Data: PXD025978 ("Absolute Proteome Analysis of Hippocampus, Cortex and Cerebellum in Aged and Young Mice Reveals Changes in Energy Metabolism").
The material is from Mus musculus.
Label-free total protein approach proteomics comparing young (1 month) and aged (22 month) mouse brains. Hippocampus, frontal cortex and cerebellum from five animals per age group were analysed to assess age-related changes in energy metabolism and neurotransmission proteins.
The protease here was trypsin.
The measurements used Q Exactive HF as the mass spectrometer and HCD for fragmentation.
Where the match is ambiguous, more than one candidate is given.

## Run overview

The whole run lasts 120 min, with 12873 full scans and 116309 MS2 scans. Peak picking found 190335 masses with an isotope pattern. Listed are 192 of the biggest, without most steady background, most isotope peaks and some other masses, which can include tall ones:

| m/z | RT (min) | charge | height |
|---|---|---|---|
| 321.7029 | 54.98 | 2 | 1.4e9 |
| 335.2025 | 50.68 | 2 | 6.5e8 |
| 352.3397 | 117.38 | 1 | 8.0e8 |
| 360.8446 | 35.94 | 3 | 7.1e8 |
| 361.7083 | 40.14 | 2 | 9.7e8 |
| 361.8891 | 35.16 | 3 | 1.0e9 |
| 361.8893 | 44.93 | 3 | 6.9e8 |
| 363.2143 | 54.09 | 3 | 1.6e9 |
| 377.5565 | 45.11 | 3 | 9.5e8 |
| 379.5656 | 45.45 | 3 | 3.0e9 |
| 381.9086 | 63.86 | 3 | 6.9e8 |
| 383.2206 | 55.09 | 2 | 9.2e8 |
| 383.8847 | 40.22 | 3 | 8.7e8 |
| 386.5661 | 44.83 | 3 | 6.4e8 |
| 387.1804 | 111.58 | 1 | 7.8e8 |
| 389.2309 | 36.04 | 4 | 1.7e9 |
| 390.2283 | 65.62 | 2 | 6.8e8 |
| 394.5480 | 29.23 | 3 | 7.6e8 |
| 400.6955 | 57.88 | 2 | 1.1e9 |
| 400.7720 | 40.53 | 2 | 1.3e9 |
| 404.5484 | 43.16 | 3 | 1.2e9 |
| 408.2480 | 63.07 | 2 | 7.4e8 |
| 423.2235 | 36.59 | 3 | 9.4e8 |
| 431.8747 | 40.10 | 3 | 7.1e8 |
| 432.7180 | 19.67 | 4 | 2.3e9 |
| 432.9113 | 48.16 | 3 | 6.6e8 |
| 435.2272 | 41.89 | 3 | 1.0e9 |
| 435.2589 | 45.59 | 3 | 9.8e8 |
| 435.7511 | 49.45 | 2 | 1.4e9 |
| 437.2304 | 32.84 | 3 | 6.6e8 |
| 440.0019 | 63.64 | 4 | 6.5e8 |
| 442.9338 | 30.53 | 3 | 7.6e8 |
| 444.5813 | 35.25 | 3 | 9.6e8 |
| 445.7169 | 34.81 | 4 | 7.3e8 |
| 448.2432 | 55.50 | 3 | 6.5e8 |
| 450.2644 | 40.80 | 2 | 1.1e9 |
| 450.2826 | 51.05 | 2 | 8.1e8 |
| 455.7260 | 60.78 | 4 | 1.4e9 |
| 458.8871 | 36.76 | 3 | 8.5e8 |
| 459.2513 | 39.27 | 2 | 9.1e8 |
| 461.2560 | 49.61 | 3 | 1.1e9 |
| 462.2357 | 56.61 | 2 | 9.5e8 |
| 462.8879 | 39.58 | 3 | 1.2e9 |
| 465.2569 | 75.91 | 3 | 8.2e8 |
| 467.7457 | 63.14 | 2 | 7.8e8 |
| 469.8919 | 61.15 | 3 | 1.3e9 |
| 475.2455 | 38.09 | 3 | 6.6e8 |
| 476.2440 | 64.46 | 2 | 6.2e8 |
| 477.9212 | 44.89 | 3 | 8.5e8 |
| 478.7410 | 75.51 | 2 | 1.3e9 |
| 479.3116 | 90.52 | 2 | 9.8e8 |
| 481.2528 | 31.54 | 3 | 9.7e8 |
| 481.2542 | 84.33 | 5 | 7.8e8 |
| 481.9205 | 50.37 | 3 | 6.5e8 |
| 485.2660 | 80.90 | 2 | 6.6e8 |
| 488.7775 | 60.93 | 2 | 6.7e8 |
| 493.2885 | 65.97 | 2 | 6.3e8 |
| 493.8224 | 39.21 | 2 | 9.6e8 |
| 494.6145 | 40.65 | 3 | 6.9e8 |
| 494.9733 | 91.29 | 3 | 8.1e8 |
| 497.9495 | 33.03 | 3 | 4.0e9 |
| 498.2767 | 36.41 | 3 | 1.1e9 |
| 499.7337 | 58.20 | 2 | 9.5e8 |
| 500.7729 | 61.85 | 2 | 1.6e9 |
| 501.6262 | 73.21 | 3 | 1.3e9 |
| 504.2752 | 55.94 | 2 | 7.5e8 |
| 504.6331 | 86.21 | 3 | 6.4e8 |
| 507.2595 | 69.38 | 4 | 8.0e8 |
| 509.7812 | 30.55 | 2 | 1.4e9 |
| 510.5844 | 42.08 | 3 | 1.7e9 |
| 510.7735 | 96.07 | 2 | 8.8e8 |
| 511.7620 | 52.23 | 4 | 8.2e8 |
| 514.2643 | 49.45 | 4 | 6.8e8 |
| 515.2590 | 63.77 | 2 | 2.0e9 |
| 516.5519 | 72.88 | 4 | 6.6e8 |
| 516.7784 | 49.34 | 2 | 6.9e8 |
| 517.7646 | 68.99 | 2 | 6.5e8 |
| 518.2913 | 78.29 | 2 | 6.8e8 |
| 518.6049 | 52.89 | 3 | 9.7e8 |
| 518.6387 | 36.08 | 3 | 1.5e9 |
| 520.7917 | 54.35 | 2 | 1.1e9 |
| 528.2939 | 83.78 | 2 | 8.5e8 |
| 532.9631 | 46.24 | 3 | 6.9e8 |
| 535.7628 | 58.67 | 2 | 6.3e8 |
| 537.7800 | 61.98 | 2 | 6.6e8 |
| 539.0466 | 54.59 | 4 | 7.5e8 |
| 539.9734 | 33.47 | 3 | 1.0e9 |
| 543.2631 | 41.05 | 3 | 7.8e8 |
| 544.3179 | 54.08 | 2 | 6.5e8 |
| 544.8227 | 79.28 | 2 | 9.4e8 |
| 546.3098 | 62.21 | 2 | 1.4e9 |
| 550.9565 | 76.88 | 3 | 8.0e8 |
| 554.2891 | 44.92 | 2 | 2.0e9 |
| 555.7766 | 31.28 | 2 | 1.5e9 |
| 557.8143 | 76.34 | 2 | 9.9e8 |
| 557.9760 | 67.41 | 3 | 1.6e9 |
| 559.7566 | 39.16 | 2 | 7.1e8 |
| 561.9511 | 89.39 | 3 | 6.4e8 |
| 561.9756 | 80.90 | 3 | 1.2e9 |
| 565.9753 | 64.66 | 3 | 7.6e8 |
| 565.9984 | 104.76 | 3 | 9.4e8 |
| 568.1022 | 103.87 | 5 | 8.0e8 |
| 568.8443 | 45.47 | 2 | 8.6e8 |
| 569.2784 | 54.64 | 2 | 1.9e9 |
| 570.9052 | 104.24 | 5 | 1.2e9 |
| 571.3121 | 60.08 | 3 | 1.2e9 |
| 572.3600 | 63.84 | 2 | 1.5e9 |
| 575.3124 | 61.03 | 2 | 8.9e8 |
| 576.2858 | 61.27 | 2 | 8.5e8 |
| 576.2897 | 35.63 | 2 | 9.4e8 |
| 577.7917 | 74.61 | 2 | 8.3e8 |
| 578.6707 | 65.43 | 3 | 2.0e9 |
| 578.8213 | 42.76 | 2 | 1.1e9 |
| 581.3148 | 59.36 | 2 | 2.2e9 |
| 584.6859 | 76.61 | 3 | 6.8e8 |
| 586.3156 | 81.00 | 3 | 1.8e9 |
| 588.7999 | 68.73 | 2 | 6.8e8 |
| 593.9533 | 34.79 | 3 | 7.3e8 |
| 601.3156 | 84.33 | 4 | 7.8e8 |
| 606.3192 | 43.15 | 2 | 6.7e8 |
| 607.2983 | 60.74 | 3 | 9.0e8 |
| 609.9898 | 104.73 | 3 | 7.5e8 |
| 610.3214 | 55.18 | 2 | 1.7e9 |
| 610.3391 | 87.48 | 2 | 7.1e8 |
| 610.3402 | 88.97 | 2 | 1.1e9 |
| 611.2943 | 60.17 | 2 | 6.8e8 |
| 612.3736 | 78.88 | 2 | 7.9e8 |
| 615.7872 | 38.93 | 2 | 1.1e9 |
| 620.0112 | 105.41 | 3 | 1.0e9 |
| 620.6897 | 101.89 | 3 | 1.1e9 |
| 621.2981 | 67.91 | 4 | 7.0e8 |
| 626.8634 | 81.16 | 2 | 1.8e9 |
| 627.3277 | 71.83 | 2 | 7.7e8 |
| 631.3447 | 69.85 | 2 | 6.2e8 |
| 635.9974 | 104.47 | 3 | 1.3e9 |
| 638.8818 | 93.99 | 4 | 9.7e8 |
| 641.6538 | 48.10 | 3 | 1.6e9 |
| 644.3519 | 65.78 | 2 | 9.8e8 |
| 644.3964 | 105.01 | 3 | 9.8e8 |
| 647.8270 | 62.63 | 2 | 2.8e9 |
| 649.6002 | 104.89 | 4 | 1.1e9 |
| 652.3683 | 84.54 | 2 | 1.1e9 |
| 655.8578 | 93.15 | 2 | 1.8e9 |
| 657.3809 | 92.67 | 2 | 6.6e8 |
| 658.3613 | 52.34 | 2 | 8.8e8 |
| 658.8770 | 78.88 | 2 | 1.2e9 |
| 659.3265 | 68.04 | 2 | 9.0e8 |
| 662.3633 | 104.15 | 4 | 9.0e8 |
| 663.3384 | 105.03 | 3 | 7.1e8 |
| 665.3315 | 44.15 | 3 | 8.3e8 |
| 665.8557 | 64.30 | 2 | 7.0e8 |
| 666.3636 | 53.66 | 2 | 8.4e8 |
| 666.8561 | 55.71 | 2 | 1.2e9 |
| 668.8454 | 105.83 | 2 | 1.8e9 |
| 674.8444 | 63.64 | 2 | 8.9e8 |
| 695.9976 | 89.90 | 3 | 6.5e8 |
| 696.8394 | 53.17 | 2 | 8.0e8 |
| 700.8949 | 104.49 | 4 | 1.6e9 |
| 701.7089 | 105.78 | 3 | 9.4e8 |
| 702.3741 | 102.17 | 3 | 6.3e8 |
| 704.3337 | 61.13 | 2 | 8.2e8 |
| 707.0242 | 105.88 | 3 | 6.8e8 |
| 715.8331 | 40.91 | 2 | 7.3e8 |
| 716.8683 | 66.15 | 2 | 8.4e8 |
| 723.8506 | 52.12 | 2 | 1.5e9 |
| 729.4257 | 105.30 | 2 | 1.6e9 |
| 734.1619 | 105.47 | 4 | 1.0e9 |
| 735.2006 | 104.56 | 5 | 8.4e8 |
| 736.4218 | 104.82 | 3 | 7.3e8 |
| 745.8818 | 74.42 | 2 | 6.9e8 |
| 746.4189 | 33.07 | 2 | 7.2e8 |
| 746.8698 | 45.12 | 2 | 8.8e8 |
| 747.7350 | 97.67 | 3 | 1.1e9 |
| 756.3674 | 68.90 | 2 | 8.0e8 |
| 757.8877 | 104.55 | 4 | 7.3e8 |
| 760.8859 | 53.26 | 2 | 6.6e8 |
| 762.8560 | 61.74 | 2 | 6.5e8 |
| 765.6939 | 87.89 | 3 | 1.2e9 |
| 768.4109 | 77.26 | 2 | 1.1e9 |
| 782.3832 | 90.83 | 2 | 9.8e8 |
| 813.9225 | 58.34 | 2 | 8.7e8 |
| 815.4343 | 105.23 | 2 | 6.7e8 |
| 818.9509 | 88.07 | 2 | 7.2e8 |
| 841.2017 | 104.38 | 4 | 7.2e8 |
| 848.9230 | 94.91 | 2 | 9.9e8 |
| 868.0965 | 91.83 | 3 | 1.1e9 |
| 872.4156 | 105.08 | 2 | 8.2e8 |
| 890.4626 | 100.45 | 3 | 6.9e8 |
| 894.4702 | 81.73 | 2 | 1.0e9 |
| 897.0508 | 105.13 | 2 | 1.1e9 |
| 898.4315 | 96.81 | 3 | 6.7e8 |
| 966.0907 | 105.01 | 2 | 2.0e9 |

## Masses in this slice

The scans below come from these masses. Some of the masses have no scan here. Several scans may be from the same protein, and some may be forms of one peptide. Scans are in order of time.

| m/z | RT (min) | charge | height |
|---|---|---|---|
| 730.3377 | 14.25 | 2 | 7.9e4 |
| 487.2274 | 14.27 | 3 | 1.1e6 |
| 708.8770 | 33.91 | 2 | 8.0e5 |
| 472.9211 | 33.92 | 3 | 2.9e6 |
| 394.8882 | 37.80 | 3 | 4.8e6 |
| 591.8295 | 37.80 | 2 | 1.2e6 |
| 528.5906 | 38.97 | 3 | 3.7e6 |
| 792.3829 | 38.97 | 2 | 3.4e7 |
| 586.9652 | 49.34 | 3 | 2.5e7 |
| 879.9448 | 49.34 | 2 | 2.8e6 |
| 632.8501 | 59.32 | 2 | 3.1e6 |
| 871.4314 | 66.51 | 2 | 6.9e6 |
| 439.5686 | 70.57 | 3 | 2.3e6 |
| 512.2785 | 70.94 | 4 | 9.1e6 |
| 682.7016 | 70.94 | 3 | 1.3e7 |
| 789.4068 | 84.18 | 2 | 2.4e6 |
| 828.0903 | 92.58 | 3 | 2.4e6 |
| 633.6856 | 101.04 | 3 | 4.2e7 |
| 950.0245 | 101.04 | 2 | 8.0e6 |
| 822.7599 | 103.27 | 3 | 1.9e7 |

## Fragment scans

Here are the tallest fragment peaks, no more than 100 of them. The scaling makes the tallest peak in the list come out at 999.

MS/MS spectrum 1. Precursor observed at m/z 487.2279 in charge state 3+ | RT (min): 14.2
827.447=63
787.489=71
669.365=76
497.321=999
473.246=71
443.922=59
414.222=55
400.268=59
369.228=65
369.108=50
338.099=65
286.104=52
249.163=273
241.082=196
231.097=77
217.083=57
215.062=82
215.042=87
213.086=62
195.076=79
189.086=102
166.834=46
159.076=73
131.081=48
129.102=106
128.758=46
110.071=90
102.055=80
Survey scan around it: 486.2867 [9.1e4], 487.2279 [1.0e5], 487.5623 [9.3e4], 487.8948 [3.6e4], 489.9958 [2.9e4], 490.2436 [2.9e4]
Peak annotations: 400.268: y3, 497.321: y4, 249.163: y4++, 669.365: y6, 827.447: y8, 414.222: y8++, 129.102: y1-H2O, 241.082: b2-H2O, 102.055: a1, 231.097: a2, 131.081: int SA-CO, 159.076: int SA, 189.086: int TS, 213.086: int DP, 217.083: int DT
Potential peptides:
* EEDTSAGTGDPPRK - very likely

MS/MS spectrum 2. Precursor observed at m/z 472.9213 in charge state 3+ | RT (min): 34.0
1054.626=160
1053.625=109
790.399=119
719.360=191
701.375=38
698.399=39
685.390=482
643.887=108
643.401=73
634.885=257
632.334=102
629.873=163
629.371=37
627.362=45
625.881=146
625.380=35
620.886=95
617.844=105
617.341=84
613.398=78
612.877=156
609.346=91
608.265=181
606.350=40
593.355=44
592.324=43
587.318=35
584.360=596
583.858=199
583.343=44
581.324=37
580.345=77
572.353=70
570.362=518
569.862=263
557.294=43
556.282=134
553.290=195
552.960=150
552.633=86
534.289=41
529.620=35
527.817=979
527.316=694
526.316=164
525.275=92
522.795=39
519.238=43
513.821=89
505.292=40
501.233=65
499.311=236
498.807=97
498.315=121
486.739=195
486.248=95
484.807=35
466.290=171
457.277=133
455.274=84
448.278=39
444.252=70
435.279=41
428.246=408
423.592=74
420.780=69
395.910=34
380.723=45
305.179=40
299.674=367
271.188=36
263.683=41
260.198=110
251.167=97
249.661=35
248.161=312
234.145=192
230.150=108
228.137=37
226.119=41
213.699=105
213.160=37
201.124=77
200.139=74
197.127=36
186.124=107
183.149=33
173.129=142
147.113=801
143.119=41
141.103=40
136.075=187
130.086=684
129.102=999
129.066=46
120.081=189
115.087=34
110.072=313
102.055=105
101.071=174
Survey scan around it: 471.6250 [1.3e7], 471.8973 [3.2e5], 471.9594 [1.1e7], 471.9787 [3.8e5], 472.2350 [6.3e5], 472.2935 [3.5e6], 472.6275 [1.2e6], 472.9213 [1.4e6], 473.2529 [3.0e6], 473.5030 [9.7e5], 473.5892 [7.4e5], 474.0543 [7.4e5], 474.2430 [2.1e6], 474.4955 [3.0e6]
Peak annotations: 147.113: y1, 519.238: y4, 632.334: y5, 719.360: y6, 790.399: y7, 455.274: b4, 228.137: b4++, 526.316: b5, 627.362: b6, 698.399: b7, 129.102: y1-H2O, 130.086: y1-NH3, 501.233: y4-H2O, 609.346: b6-H2O, 305.179: b6-H2O++, 498.315: a5, 101.071: Imm-Q, 102.055: Imm-E
Potential peptides:
* ARLNATASLEQDK - near certain

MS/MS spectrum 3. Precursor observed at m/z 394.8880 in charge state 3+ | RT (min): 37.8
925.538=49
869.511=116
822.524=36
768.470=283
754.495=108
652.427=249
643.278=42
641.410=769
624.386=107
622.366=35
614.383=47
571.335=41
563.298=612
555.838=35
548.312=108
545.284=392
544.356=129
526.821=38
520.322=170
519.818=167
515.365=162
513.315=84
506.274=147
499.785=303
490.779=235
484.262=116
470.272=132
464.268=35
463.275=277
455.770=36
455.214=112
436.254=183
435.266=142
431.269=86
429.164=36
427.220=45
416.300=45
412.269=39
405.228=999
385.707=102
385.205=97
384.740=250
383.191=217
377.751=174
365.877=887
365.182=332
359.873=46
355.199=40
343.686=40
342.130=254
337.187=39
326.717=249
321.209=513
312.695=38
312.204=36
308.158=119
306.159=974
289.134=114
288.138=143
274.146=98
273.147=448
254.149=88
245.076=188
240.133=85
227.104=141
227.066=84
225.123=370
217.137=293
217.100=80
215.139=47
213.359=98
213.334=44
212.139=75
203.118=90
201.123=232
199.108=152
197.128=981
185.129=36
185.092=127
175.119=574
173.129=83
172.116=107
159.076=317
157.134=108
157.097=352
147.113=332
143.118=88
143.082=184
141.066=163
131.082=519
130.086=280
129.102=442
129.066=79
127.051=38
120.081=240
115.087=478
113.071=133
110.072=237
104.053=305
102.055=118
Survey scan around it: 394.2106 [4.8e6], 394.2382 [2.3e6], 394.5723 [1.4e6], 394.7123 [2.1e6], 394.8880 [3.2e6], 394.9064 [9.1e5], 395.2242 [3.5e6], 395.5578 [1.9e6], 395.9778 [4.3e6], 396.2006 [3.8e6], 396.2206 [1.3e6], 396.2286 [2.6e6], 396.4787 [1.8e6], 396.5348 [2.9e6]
Peak annotations: 147.113: y1, 431.269: y3, 544.356: y4, 641.410: y5, 321.209: y5++, 754.495: y6, 377.751: y6++, 435.266: y7++, 499.785: y8++, 548.312: y9++, 365.877: y9+++, 185.092: b2, 429.164: b4, 129.102: y1-H2O, 130.086: y1-NH3, 624.386: y5-NH3, 312.695: y5-NH3++, 490.779: y8-H2O++, 157.097: a2, 102.055: Imm-E
Potential peptides:
* SPEDLPLRQK - near certain
Another precursor seems to contribute: AALCAVHVIRK, charge 3, m/z 394.24; its peaks: 143.082: b2, 416.300: y3, 515.365: y4, 652.427: y5, 925.538: y8

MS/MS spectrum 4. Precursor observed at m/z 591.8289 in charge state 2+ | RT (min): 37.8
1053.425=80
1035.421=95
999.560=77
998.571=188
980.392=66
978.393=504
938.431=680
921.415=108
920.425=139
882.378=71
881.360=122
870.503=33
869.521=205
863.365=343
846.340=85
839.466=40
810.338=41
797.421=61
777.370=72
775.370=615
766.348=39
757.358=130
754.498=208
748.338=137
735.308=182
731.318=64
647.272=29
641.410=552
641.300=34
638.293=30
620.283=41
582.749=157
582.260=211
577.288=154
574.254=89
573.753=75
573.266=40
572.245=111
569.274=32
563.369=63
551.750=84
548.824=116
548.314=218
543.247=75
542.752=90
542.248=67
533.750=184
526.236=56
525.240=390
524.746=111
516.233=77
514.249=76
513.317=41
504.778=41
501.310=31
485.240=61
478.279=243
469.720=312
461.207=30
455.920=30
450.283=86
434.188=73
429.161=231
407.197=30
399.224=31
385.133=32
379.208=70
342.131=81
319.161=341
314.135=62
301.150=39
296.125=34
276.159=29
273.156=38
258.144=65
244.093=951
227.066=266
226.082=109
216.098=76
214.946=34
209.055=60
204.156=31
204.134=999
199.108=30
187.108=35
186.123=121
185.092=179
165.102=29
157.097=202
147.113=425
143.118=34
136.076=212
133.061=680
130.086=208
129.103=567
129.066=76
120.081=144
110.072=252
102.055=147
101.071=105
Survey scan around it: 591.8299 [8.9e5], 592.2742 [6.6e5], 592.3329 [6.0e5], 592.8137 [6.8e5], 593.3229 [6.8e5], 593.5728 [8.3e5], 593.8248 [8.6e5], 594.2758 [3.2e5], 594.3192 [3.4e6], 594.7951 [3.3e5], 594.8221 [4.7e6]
The same neutral mass as scan 3, in a different charge state and at about the same time. Recurring here: scan 3's b2, b4, y1, y5, y6 and y9++.
Peak annotations: 147.113: y1, 641.410: y5, 754.498: y6, 869.521: y7, 998.571: y8, 548.314: y9++, 185.092: b2, 314.135: b3, 429.161: b4, 542.248: b5, 129.103: y1-H2O, 130.086: y1-NH3, 258.144: y2-NH3, 296.125: b3-H2O, 157.097: a2, 514.249: a5, 101.071: Imm-Q, 102.055: Imm-E
Potential peptides:
* SPEDLPLRQK - near certain

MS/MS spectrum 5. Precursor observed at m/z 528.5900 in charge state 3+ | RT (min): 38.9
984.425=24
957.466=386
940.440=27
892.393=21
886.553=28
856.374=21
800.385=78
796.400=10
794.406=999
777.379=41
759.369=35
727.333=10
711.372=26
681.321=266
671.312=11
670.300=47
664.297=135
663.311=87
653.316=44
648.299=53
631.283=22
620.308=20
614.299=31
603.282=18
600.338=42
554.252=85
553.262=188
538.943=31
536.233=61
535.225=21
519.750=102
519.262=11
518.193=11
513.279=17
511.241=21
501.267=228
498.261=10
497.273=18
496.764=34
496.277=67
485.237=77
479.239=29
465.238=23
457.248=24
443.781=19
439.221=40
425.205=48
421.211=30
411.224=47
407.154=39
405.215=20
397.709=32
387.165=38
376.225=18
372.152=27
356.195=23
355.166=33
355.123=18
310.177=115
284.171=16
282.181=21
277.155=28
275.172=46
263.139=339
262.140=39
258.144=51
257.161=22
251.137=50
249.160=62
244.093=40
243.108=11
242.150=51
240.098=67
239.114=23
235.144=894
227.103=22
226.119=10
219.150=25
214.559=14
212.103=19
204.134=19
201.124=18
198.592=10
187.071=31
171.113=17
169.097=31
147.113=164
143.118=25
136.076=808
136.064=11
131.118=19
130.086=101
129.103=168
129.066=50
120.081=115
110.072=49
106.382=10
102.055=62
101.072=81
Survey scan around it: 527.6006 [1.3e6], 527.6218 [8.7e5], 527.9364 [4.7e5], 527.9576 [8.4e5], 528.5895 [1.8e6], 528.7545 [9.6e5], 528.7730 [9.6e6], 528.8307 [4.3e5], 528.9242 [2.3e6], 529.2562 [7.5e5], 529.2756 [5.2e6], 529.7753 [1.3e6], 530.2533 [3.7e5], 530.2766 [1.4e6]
Peak annotations: 147.113: y1, 275.172: y2, 501.267: y4, 251.137: y4++, 600.338: y5, 169.097: b2, 282.181: b3, 411.224: b4, 498.261: b5, 670.300: b7, 727.333: b8, 856.374: b9, 984.425: b10, 129.103: y1-H2O, 130.086: y1-NH3, 257.161: y2-H2O, 258.144: y2-NH3, 711.372: y6-NH3, 101.072: Imm-Q, 102.055: Imm-E
Potential peptides:
* PALESGDGEQVPEQK - very likely

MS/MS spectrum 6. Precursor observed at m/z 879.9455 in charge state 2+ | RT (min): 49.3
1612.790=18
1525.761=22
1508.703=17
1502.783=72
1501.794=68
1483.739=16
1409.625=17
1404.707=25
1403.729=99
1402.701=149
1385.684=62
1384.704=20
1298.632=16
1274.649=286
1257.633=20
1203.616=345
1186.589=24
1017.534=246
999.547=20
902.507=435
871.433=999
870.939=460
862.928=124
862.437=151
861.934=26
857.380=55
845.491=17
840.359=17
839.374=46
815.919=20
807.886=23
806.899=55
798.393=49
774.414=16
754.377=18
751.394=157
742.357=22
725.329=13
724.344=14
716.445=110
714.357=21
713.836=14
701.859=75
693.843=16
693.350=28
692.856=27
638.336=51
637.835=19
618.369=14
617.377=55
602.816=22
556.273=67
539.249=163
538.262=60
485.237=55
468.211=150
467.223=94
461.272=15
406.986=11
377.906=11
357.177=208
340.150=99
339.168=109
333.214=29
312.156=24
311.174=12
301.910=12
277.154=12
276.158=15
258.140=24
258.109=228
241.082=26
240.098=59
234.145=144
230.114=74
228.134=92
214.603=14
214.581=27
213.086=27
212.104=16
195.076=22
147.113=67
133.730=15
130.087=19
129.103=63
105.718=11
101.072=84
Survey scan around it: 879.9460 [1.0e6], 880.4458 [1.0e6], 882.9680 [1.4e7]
Peak annotations: 147.113: y1, 234.145: y2, 333.214: y3, 461.272: y4, 617.377: y5, 716.445: y6, 845.491: y7, 902.507: y8, 1017.534: y9, 1203.616: y10, 1274.649: y11, 637.835: y11++, 1402.701: y12, 701.859: y12++, 1501.794: y13, 751.394: y13++, 815.919: y14++, 258.109: b2, 357.177: b3, 485.237: b4, 556.273: b5, 742.357: b6, 857.380: b7, 1298.632: b11, 713.836: b12++, 1525.761: b13, 1612.790: b14, 806.899: b14++, 129.103: y1-H2O, 130.087: y1-NH3, 1186.589: y10-NH3, 1257.633: y11-NH3, 1384.704: y12-H2O, 1385.684: y12-NH3, 692.856: y12-H2O++, 693.350: y12-NH3++, 240.098: b2-H2O, 241.082: b2-NH3, 339.168: b3-H2O, 340.150: b3-NH3, 467.223: b4-H2O, 468.211: b4-NH3, 538.262: b5-H2O, 539.249: b5-NH3, 724.344: b6-H2O, 725.329: b6-NH3, 839.374: b7-H2O, 840.359: b7-NH3, 1508.703: b13-NH3, 754.377: b13-H2O++, 101.072: a1, 230.114: a2, 714.357: a6, 870.939: precursor-H2O++, 871.433: precursor-NH3++, 228.134: int VQ
Potential peptides:
* QEVQAWDGEVRQVSK - near certain

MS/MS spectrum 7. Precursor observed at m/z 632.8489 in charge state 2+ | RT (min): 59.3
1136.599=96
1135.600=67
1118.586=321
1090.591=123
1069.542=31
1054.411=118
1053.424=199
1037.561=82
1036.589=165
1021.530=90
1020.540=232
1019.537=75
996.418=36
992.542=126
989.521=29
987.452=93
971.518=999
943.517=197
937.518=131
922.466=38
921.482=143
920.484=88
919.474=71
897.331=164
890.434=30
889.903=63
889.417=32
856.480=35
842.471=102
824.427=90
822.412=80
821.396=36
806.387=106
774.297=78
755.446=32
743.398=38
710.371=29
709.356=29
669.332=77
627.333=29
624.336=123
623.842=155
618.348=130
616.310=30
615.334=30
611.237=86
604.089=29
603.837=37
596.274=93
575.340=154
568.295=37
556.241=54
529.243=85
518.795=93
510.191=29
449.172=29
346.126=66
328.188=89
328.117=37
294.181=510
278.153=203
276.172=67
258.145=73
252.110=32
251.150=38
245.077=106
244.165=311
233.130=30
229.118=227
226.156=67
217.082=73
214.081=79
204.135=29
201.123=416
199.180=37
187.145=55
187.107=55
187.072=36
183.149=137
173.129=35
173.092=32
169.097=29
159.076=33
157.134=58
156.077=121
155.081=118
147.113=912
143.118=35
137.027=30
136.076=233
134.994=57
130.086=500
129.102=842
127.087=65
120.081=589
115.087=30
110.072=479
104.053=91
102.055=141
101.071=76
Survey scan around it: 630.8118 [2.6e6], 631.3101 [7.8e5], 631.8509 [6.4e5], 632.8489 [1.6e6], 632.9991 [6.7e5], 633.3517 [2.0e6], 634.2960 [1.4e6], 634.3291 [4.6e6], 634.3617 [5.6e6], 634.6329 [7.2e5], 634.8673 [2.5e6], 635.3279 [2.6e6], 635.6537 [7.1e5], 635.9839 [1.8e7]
Peak annotations: 147.113: y1, 294.181: y2, 824.427: y7, 937.518: y8, 1036.589: y9, 518.795: y9++, 575.340: y10++, 229.118: b2, 328.188: b3, 755.446: b7, 842.471: b8, 971.518: b9, 1118.586: b10, 129.102: y1-H2O, 130.086: y1-NH3, 276.172: y2-H2O, 920.484: y8-NH3, 201.123: a2, 943.517: a9, 1090.591: a10, 623.842: precursor-H2O++, 624.336: precursor-NH3++, 159.076: int AS, 217.082: int SE, 102.055: Imm-E, 120.081: Imm-F
Potential peptides:
* DIVLRASSEFK - near certain

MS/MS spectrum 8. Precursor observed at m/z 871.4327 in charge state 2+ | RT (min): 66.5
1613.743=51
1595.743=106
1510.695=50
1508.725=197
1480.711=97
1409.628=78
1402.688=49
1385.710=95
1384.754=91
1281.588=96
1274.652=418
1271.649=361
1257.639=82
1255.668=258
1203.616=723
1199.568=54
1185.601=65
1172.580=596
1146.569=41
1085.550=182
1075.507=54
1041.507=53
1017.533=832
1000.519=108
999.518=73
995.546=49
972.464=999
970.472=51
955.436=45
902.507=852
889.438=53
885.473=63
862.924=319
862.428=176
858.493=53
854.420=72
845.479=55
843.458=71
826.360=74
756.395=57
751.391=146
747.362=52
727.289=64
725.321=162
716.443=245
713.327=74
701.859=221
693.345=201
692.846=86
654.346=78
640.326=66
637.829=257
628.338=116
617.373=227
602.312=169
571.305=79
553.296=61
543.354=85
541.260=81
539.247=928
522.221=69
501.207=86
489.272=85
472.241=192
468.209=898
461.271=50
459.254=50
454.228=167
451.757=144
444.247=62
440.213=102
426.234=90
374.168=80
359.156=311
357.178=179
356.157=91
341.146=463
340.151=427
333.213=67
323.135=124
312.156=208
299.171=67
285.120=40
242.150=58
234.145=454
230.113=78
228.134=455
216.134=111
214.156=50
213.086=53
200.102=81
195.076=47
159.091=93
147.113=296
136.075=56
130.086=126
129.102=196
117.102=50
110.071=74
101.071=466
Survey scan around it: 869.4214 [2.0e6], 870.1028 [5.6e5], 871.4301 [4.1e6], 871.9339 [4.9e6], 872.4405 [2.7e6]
Against scan 6, the neutral mass is about 17.03 Da lighter. Shared peaks include that scan's y7, y8, y9, y10, y11, y11++, y12++ and y13++. Shifted by that mass: that scan's b3 to 340.151, b4 to 468.209, b5 to 539.247, b6 to 725.321, b11 to 1281.588.
Peak annotations: 147.113: y1, 234.145: y2, 333.213: y3, 461.271: y4, 617.373: y5, 716.443: y6, 845.479: y7, 902.507: y8, 451.757: y8++, 1017.533: y9, 1203.616: y10, 602.312: y10++, 1274.652: y11, 637.829: y11++, 701.859: y12++, 751.391: y13++, 340.151: b3, 468.209: b4, 539.247: b5, 725.321: b6, 1281.588: b11, 1508.725: b13, 1595.743: b14, 129.102: y1-H2O, 130.086: y1-NH3, 216.134: y2-H2O, 444.247: y4-NH3, 885.473: y8-NH3, 999.518: y9-H2O, 1185.601: y10-H2O, 692.846: y12-H2O++, 693.345: y12-NH3++, 522.221: b5-NH3, 213.086: a2, 312.156: a3, 440.213: a4, 1480.711: a13, 862.428: precursor-H2O++, 862.924: precursor-NH3++, 200.102: int QA, 228.134: int VQ, 299.171: int VQA, 357.178: int EVQ, 501.207: int QAWD, 101.071: Imm-Q, 159.091: Imm-W
Potential peptides:
* [Gln->pyro-Glu]-QEVQAWDGEVRQVSK - near certain
Another precursor seems to contribute: SAASGIPYHSEVPVSLK, charge 2, m/z 871.46; its peaks: 230.113: b3, 374.168: b5, 543.354: y5, 858.493: y8, 995.546: y9, 1199.568: b12, 1255.668: y11

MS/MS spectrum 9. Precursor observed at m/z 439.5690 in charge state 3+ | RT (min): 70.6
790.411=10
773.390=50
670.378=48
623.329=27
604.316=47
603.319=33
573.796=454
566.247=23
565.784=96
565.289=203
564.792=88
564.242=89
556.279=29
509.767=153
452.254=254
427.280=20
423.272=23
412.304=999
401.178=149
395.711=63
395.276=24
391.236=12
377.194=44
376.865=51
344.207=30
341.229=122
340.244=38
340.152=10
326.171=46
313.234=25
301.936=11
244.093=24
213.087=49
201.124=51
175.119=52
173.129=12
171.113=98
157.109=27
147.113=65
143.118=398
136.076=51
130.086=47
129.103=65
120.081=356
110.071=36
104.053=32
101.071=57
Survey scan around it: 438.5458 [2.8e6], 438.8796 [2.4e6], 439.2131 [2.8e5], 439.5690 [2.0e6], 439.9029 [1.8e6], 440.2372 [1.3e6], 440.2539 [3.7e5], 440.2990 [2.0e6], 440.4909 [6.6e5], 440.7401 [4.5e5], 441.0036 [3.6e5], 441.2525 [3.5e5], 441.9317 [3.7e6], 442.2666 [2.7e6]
Peak annotations: 175.119: y1, 344.207: y5++, 790.411: y6, 395.711: y6++, 452.254: y7++, 509.767: y8++, 573.796: y9++, 623.329: y10++, 171.113: b2, 157.109: y1-H2O, 427.280: y3-NH3, 670.378: y5-NH3, 773.390: y6-NH3, 564.792: y9-H2O++, 565.289: y9-NH3++, 143.118: a2, 244.093: int QD, 101.071: Imm-Q
Potential peptides:
* AVQDLCGWRIR - near certain
Another precursor seems to contribute: REDYFPDLMK, charge 3, m/z 438.54; its peaks: 147.113: y1, 391.236: y3, 401.178: b3, 564.242: b4, 603.319: y5

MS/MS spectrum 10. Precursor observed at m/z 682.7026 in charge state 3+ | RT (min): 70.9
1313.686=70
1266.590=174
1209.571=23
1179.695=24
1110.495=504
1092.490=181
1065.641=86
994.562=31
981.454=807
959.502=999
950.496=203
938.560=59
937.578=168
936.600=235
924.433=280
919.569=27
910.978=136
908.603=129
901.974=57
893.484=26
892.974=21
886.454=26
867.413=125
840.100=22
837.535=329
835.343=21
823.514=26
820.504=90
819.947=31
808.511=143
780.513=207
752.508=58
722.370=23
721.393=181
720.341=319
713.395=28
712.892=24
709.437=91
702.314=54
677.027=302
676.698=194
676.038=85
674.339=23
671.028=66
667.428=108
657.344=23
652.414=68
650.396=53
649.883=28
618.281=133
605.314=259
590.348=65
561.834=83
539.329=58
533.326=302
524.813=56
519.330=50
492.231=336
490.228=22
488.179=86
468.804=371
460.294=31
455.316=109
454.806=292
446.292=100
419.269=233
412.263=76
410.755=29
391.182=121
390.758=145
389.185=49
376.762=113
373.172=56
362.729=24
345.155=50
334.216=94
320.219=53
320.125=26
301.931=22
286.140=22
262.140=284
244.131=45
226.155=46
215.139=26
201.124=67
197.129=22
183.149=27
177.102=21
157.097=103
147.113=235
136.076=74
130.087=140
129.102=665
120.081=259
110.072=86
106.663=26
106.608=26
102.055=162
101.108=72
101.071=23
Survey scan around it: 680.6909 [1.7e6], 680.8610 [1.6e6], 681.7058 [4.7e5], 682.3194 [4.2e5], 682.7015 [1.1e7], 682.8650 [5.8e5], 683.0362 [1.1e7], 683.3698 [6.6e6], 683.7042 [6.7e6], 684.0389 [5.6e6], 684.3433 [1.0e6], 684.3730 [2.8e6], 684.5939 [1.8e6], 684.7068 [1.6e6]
Peak annotations: 147.113: y1, 262.140: y2, 391.182: y3, 492.231: y4, 605.314: y5, 720.341: y6, 867.413: y7, 924.433: y8, 981.454: y9, 1110.495: y10, 1209.571: y11, 1266.590: y12, 910.978: y17++, 959.502: y18++, 226.155: b2, 667.428: b6, 334.216: b6++, 780.513: b7, 390.758: b7++, 837.535: b8, 419.269: b8++, 936.600: b9, 468.804: b9++, 1065.641: b10, 533.326: b10++, 561.834: b11++, 1179.695: b12, 590.348: b12++, 721.393: b14++, 892.974: b17++, 950.496: b18++, 129.102: y1-H2O, 130.087: y1-NH3, 244.131: y2-H2O, 373.172: y3-H2O, 1092.490: y10-H2O, 901.974: y17-H2O++, 650.396: b6-NH3, 820.504: b8-NH3, 410.755: b8-NH3++, 919.569: b9-NH3, 460.294: b9-NH3++, 524.813: b10-NH3++, 712.892: b14-NH3++, 819.947: b16-NH3++, 101.108: a1, 908.603: a9, 676.698: precursor-H2O+++, 677.027: precursor-NH3+++, 157.097: int GV, 197.129: int LT-H2O, 215.139: int LT, 286.140: int GVE, 320.125: int GFD, 539.329: int PTRLA, 652.414: int PTRLAI, 102.055: Imm-E, 120.081: Imm-F, 713.395: b14-NH3++ isotope, 893.484: b17++ isotope
Potential peptides:
* KPTRLAIGVEGGFDLTEDK - near certain

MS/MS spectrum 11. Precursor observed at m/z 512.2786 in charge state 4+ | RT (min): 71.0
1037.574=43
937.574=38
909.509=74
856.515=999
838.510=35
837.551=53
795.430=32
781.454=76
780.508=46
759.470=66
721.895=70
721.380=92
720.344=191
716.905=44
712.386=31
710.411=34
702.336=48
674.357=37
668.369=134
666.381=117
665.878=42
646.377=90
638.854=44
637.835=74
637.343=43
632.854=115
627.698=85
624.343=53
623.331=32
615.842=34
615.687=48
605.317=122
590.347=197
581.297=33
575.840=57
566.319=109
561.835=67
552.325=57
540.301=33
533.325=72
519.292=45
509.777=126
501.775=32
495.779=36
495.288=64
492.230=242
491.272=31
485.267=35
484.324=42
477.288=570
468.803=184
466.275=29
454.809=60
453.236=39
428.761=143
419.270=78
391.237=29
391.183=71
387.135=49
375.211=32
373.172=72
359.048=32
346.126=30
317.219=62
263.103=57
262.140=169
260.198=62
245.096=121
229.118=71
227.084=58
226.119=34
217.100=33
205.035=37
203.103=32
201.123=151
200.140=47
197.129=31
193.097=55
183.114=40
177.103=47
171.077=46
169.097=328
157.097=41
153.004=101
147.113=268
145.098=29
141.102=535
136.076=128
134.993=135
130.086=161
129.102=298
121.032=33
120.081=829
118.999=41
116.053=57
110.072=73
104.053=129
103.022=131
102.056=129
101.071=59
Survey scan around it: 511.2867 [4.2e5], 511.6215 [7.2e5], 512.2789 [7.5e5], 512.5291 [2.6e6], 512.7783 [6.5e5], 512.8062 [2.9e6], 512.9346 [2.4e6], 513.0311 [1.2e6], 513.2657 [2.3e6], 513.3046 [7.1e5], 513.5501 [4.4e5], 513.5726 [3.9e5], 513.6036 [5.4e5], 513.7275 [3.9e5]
Same neutral mass as scan 10, in a different charge state and at about the same time. Shared peaks include that scan's b11++, b12++, y1, y2, y3, y4, y5 and y6.
Peak annotations: 147.113: y1, 262.140: y2, 391.183: y3, 492.230: y4, 605.317: y5, 720.344: y6, 780.508: b7, 419.270: b8++, 468.803: b9++, 533.325: b10++, 561.835: b11++, 590.347: b12++, 129.102: y1-H2O, 130.086: y1-NH3, 373.172: y3-H2O, 702.336: y6-H2O, 466.275: b4-NH3, 712.386: b14-H2O++, 346.126: int TED, 102.056: Imm-E, 120.081: Imm-F
Potential peptides:
* KPTRLAIGVEGGFDLTEDK - near certain

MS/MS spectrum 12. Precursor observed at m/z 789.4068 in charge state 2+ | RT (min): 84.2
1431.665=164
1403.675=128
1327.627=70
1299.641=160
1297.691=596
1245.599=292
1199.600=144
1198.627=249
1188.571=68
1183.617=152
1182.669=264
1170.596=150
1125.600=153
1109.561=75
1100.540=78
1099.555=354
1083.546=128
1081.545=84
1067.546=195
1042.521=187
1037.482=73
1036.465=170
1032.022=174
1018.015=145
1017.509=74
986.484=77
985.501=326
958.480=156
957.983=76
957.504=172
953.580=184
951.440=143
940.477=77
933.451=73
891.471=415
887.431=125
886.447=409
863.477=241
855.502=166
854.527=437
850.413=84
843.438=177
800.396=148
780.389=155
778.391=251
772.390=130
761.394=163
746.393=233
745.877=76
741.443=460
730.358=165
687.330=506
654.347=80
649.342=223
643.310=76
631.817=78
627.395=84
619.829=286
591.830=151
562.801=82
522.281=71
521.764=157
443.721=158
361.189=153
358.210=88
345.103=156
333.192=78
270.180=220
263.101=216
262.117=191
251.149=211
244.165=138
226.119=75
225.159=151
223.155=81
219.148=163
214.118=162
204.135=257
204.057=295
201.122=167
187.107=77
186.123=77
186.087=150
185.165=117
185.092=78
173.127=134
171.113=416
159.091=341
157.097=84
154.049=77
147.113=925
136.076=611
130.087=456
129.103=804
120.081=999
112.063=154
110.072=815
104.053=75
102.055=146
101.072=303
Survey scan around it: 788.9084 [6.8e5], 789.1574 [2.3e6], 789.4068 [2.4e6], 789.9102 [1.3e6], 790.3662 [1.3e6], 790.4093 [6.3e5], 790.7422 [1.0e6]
Peak annotations: 147.113: y1, 333.192: y2, 687.330: y6, 800.396: y7, 562.801: y10++, 619.829: y11++, 778.391: b7, 891.471: b8, 1188.571: b11, 1245.599: b12, 1431.665: b13, 129.103: y1-H2O, 130.087: y1-NH3, 1067.546: b10-H2O, 863.477: a8, 780.389: precursor-H2O++, 101.072: Imm-Q, 159.091: Imm-W
Potential peptides:
* [Gln->pyro-Glu]-QLDNPARIPPCGWK - very likely

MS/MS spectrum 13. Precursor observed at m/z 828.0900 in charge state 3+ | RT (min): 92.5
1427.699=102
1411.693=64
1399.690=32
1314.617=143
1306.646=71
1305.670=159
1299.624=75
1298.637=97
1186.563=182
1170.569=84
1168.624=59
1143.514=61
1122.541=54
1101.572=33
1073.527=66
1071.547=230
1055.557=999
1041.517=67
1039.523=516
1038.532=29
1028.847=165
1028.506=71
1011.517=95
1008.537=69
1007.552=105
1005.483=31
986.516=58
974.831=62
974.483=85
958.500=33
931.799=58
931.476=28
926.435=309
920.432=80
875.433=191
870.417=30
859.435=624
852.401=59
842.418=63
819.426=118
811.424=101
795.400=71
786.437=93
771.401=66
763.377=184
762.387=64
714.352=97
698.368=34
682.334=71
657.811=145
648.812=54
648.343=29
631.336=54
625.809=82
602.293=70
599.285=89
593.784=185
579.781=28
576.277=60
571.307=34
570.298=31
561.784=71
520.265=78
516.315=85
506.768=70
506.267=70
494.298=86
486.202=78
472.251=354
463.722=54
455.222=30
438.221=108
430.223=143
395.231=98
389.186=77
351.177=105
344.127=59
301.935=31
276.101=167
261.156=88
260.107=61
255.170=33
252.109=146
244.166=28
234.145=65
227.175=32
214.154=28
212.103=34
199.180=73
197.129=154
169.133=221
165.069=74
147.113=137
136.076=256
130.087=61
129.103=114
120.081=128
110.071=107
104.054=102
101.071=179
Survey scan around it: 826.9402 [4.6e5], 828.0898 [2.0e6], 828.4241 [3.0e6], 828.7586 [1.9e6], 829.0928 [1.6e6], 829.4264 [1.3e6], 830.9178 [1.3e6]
Peak annotations: 147.113: y1, 261.156: y2, 516.315: y5, 631.336: y6, 762.387: y7, 859.435: y8, 430.223: y8++, 958.500: y9, 1055.557: y10, 648.343: b5, 763.377: b6, 926.435: b7, 463.722: b7++, 1039.523: b8, 520.265: b8++, 1186.563: b9, 593.784: b9++, 1314.617: b10, 657.811: b10++, 1427.699: b11, 714.352: b11++, 129.103: y1-H2O, 130.087: y1-NH3, 842.418: y8-NH3, 1038.532: y10-NH3, 648.812: b10-H2O++, 169.133: int PV-CO, 197.129: int PV, 276.101: int M[Oxidation]Q, 344.127: int PMD, 389.186: int IM[Oxidation]Q, 486.202: int PMDAA, 599.285: int PMDAAL, 101.071: Imm-Q, 104.054: Imm-M, 136.076: Imm-Y
Potential peptides:
* YTQRVDYIM[Oxidation]QLPVPMDAALNK - near certain

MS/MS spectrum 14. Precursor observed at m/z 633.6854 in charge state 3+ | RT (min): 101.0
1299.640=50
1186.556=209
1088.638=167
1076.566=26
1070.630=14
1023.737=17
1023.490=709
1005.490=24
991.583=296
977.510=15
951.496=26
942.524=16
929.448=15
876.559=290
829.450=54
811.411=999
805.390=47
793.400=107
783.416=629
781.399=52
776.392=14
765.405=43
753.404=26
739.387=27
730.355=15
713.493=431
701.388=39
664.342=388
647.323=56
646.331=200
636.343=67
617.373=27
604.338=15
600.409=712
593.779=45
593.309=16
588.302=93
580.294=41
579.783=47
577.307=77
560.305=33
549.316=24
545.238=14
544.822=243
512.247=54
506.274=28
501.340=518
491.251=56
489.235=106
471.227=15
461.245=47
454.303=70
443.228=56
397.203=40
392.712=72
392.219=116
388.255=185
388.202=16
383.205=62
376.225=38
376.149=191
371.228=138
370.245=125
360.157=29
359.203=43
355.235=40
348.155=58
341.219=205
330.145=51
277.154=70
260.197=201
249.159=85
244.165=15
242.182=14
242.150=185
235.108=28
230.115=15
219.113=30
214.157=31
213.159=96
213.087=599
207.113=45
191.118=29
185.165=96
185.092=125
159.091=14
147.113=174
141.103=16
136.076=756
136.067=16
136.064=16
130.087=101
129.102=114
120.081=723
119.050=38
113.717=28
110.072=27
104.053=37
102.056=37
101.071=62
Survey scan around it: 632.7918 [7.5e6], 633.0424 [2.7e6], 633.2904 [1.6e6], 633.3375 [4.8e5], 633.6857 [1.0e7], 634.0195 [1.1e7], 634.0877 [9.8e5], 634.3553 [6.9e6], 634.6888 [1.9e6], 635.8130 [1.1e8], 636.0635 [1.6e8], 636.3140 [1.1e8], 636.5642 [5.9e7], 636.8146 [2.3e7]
Peak annotations: 147.113: y1, 260.197: y2, 388.255: y3, 501.340: y4, 600.409: y5, 713.493: y6, 876.559: y7, 991.583: y8, 1088.638: y9, 544.822: y9++, 359.203: b3, 506.274: b4, 577.307: b5, 664.342: b6, 811.411: b7, 1023.490: b9, 512.247: b9++, 1186.556: b10, 593.779: b10++, 1299.640: b11, 129.102: y1-H2O, 130.087: y1-NH3, 370.245: y3-H2O, 371.228: y3-NH3, 1070.630: y9-H2O, 185.092: b2-H2O, 646.331: b6-H2O, 647.323: b6-NH3, 793.400: b7-H2O, 397.203: b7-H2O++, 1005.490: b9-H2O, 549.316: a5, 636.343: a6, 783.416: a7, 185.165: int LV-CO, 191.118: int FA-CO, 207.113: int SF-CO, 213.087: int PD, 213.159: int LV, 214.157: int IQ-CO, 219.113: int FA, 235.108: int SF, 242.150: int IQ, 249.159: int YL-CO, 277.154: int YL, 341.219: int VIQ, 355.235: int IQI, 360.157: int FPD, 376.149: int PDY, 376.225: int YLV, 454.303: int LVIQ, 489.235: int PDYL, 491.251: int DYLV, 588.302: int PDYLV, 701.388: int PDYLVI, 101.071: Imm-Q, 120.081: Imm-F, 136.076: Imm-Y
Potential peptides:
* TTRFASFPDYLVIQIK - near certain

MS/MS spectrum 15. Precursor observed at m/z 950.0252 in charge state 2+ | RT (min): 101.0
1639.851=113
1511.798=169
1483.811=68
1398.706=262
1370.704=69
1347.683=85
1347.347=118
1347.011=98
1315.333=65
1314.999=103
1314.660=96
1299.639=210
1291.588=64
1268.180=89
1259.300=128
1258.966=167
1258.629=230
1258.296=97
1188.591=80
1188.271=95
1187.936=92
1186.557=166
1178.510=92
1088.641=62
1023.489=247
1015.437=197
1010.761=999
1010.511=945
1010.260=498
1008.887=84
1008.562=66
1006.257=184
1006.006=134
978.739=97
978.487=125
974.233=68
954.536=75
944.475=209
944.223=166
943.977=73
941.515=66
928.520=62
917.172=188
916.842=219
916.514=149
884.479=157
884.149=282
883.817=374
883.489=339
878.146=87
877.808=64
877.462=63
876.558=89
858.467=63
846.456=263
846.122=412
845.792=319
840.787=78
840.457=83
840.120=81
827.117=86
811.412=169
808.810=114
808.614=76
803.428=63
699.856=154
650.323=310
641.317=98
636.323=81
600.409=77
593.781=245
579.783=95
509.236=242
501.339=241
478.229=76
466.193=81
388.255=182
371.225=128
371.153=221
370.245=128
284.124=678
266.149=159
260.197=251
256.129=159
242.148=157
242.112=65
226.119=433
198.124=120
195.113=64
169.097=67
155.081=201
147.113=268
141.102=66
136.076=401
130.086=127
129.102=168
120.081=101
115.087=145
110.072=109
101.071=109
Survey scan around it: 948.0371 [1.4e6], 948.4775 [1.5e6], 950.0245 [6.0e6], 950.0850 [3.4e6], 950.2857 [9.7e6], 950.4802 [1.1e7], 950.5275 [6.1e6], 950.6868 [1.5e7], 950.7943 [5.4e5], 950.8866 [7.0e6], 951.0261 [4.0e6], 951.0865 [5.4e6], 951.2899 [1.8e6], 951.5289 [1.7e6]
Same neutral mass as scan 14, in a different charge state and at about the same time. Recurring here: that scan's b11, y1, y2, y3, y4, y5, y7 and y9.
Peak annotations: 147.113: y1, 260.197: y2, 388.255: y3, 501.339: y4, 600.409: y5, 876.558: y7, 1088.641: y9, 811.412: b7, 1023.489: b9, 1186.557: b10, 593.781: b10++, 1299.639: b11, 650.323: b11++, 1398.706: b12, 699.856: b12++, 1511.798: b13, 1639.851: b14, 129.102: y1-H2O, 130.086: y1-NH3, 370.245: y3-H2O, 371.225: y3-NH3, 840.457: y14-NH3++, 641.317: b11-H2O++, 1370.704: a12, 941.515: precursor-NH3++, 101.071: Imm-Q, 120.081: Imm-F, 136.076: Imm-Y
Potential peptides:
* TTRFASFPDYLVIQIK - near certain

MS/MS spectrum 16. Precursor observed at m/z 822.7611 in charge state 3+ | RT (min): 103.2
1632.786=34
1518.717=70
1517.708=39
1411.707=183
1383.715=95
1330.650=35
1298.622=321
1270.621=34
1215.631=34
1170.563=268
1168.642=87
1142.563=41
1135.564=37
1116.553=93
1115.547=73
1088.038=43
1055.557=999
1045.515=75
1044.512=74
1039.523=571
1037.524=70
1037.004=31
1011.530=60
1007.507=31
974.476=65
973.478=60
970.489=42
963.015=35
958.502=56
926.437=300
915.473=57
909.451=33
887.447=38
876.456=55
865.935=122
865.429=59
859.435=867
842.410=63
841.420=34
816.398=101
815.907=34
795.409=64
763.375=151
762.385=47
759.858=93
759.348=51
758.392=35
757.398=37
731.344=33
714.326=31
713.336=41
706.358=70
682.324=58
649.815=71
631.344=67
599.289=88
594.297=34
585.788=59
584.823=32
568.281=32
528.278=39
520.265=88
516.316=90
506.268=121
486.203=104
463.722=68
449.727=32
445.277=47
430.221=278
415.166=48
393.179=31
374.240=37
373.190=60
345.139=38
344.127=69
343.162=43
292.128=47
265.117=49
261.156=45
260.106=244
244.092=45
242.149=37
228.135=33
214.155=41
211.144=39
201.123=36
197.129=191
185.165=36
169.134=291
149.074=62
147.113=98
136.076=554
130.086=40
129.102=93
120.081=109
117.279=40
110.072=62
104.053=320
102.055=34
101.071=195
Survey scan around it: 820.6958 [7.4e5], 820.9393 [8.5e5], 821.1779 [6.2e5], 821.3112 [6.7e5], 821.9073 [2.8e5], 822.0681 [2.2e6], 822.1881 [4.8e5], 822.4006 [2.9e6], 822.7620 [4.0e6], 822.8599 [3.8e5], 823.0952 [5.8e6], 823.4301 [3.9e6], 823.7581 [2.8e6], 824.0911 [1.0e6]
Relative to scan 13, this peptide measures about 15.99 Da lighter. Recurring here: scan 13's y2, y5, y6, y7, y8, y8++, y9 and y10. Moved by the same mass, divided by the ion's charge: scan 13's b9 to 1170.563, b9++ to 585.788, b10 to 1298.622, b10++ to 649.815, b11 to 1411.707.
Peak annotations: 147.113: y1, 261.156: y2, 374.240: y3, 445.277: y4, 516.316: y5, 631.344: y6, 762.385: y7, 859.435: y8, 430.221: y8++, 958.502: y9, 1055.557: y10, 528.278: y10++, 1168.642: y11, 584.823: y11++, 265.117: b2, 393.179: b3, 763.375: b6, 926.437: b7, 463.722: b7++, 1039.523: b8, 520.265: b8++, 1170.563: b9, 585.788: b9++, 1298.622: b10, 649.815: b10++, 1411.707: b11, 706.358: b11++, 129.102: y1-H2O, 130.086: y1-NH3, 841.420: y8-H2O, 842.410: y8-NH3, 795.409: b13-H2O++, 909.451: b15-H2O++, 1011.530: a8, 1142.563: a9, 1270.621: a10, 1383.715: a11, 169.134: int PV-CO, 197.129: int PV, 211.144: int LP, 214.155: int QL-CO, 228.135: int LN, 242.149: int QL, 260.106: int MQ, 344.127: int PMD, 373.190: int IMQ, 415.166: int PMDA, 486.203: int PMDAA, 599.289: int PMDAAL, 101.071: Imm-Q, 104.053: Imm-M, 136.076: Imm-Y
Potential peptides:
* YTQRVDYIMQLPVPMDAALNK - near certain
Another precursor seems to contribute: AGYTDQVVIGMDVAASEFYRSGK, charge 3, m/z 822.06; its peaks: 292.128: b3, 757.398: y6, 973.478: y8, 1044.512: y9, 1115.547: y10, 1517.708: y14

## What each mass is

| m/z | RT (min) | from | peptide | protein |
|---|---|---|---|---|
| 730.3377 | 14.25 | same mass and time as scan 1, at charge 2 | EEDTSAGTGDPPRK | Usp5 |
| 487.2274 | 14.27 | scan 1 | EEDTSAGTGDPPRK | Usp5 |
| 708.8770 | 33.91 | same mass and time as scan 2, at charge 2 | ARLNATASLEQDK | Wfs1 |
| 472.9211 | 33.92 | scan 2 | ARLNATASLEQDK | Wfs1 |
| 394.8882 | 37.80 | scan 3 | SPEDLPLRQK | Wfs1 |
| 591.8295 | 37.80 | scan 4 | SPEDLPLRQK | Wfs1 |
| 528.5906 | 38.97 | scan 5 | PALESGDGEQVPEQK | Usp5 |
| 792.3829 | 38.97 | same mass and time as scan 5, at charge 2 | PALESGDGEQVPEQK | Usp5 |
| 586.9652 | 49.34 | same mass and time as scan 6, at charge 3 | QEVQAWDGEVRQVSK | Usp5 |
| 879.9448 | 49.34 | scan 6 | QEVQAWDGEVRQVSK | Usp5 |
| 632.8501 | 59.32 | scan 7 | DIVLRASSEFK | Wfs1 |
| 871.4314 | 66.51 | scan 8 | [Gln->pyro-Glu]-QEVQAWDGEVRQVSK | Usp5 |
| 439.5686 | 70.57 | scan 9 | AVQDLCGWRIR | Rcc2 |
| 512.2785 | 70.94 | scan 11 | KPTRLAIGVEGGFDLTEDK | Usp5 |
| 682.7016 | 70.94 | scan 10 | KPTRLAIGVEGGFDLTEDK | Usp5 |
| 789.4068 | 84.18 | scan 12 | [Gln->pyro-Glu]-QLDNPARIPPCGWK | Usp5 |
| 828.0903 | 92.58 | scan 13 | YTQRVDYIM[Oxidation]QLPVPMDAALNK | Usp5 |
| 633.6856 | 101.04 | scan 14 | TTRFASFPDYLVIQIK | Usp5 |
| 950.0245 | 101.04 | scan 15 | TTRFASFPDYLVIQIK | Usp5 |
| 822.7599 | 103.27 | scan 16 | YTQRVDYIMQLPVPMDAALNK | Usp5 |

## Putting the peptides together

- Scans 1, 5, 6, 8, 10, 11, 12, 13, 14, 15 and 16: 7 peptides of Ubiquitin carboxyl-terminal hydrolase 5 (Usp5, P56399). These scans cover residues 81-113, 164-178, 185-198, 392-406, 479-499 and 559-574 of its 858 residues.
- Scans 2, 3, 4 and 7: 3 peptides of Wolframin (Wfs1, P56695). These scans cover residues 25-37, 280-289 and 801-811 of its 890 residues.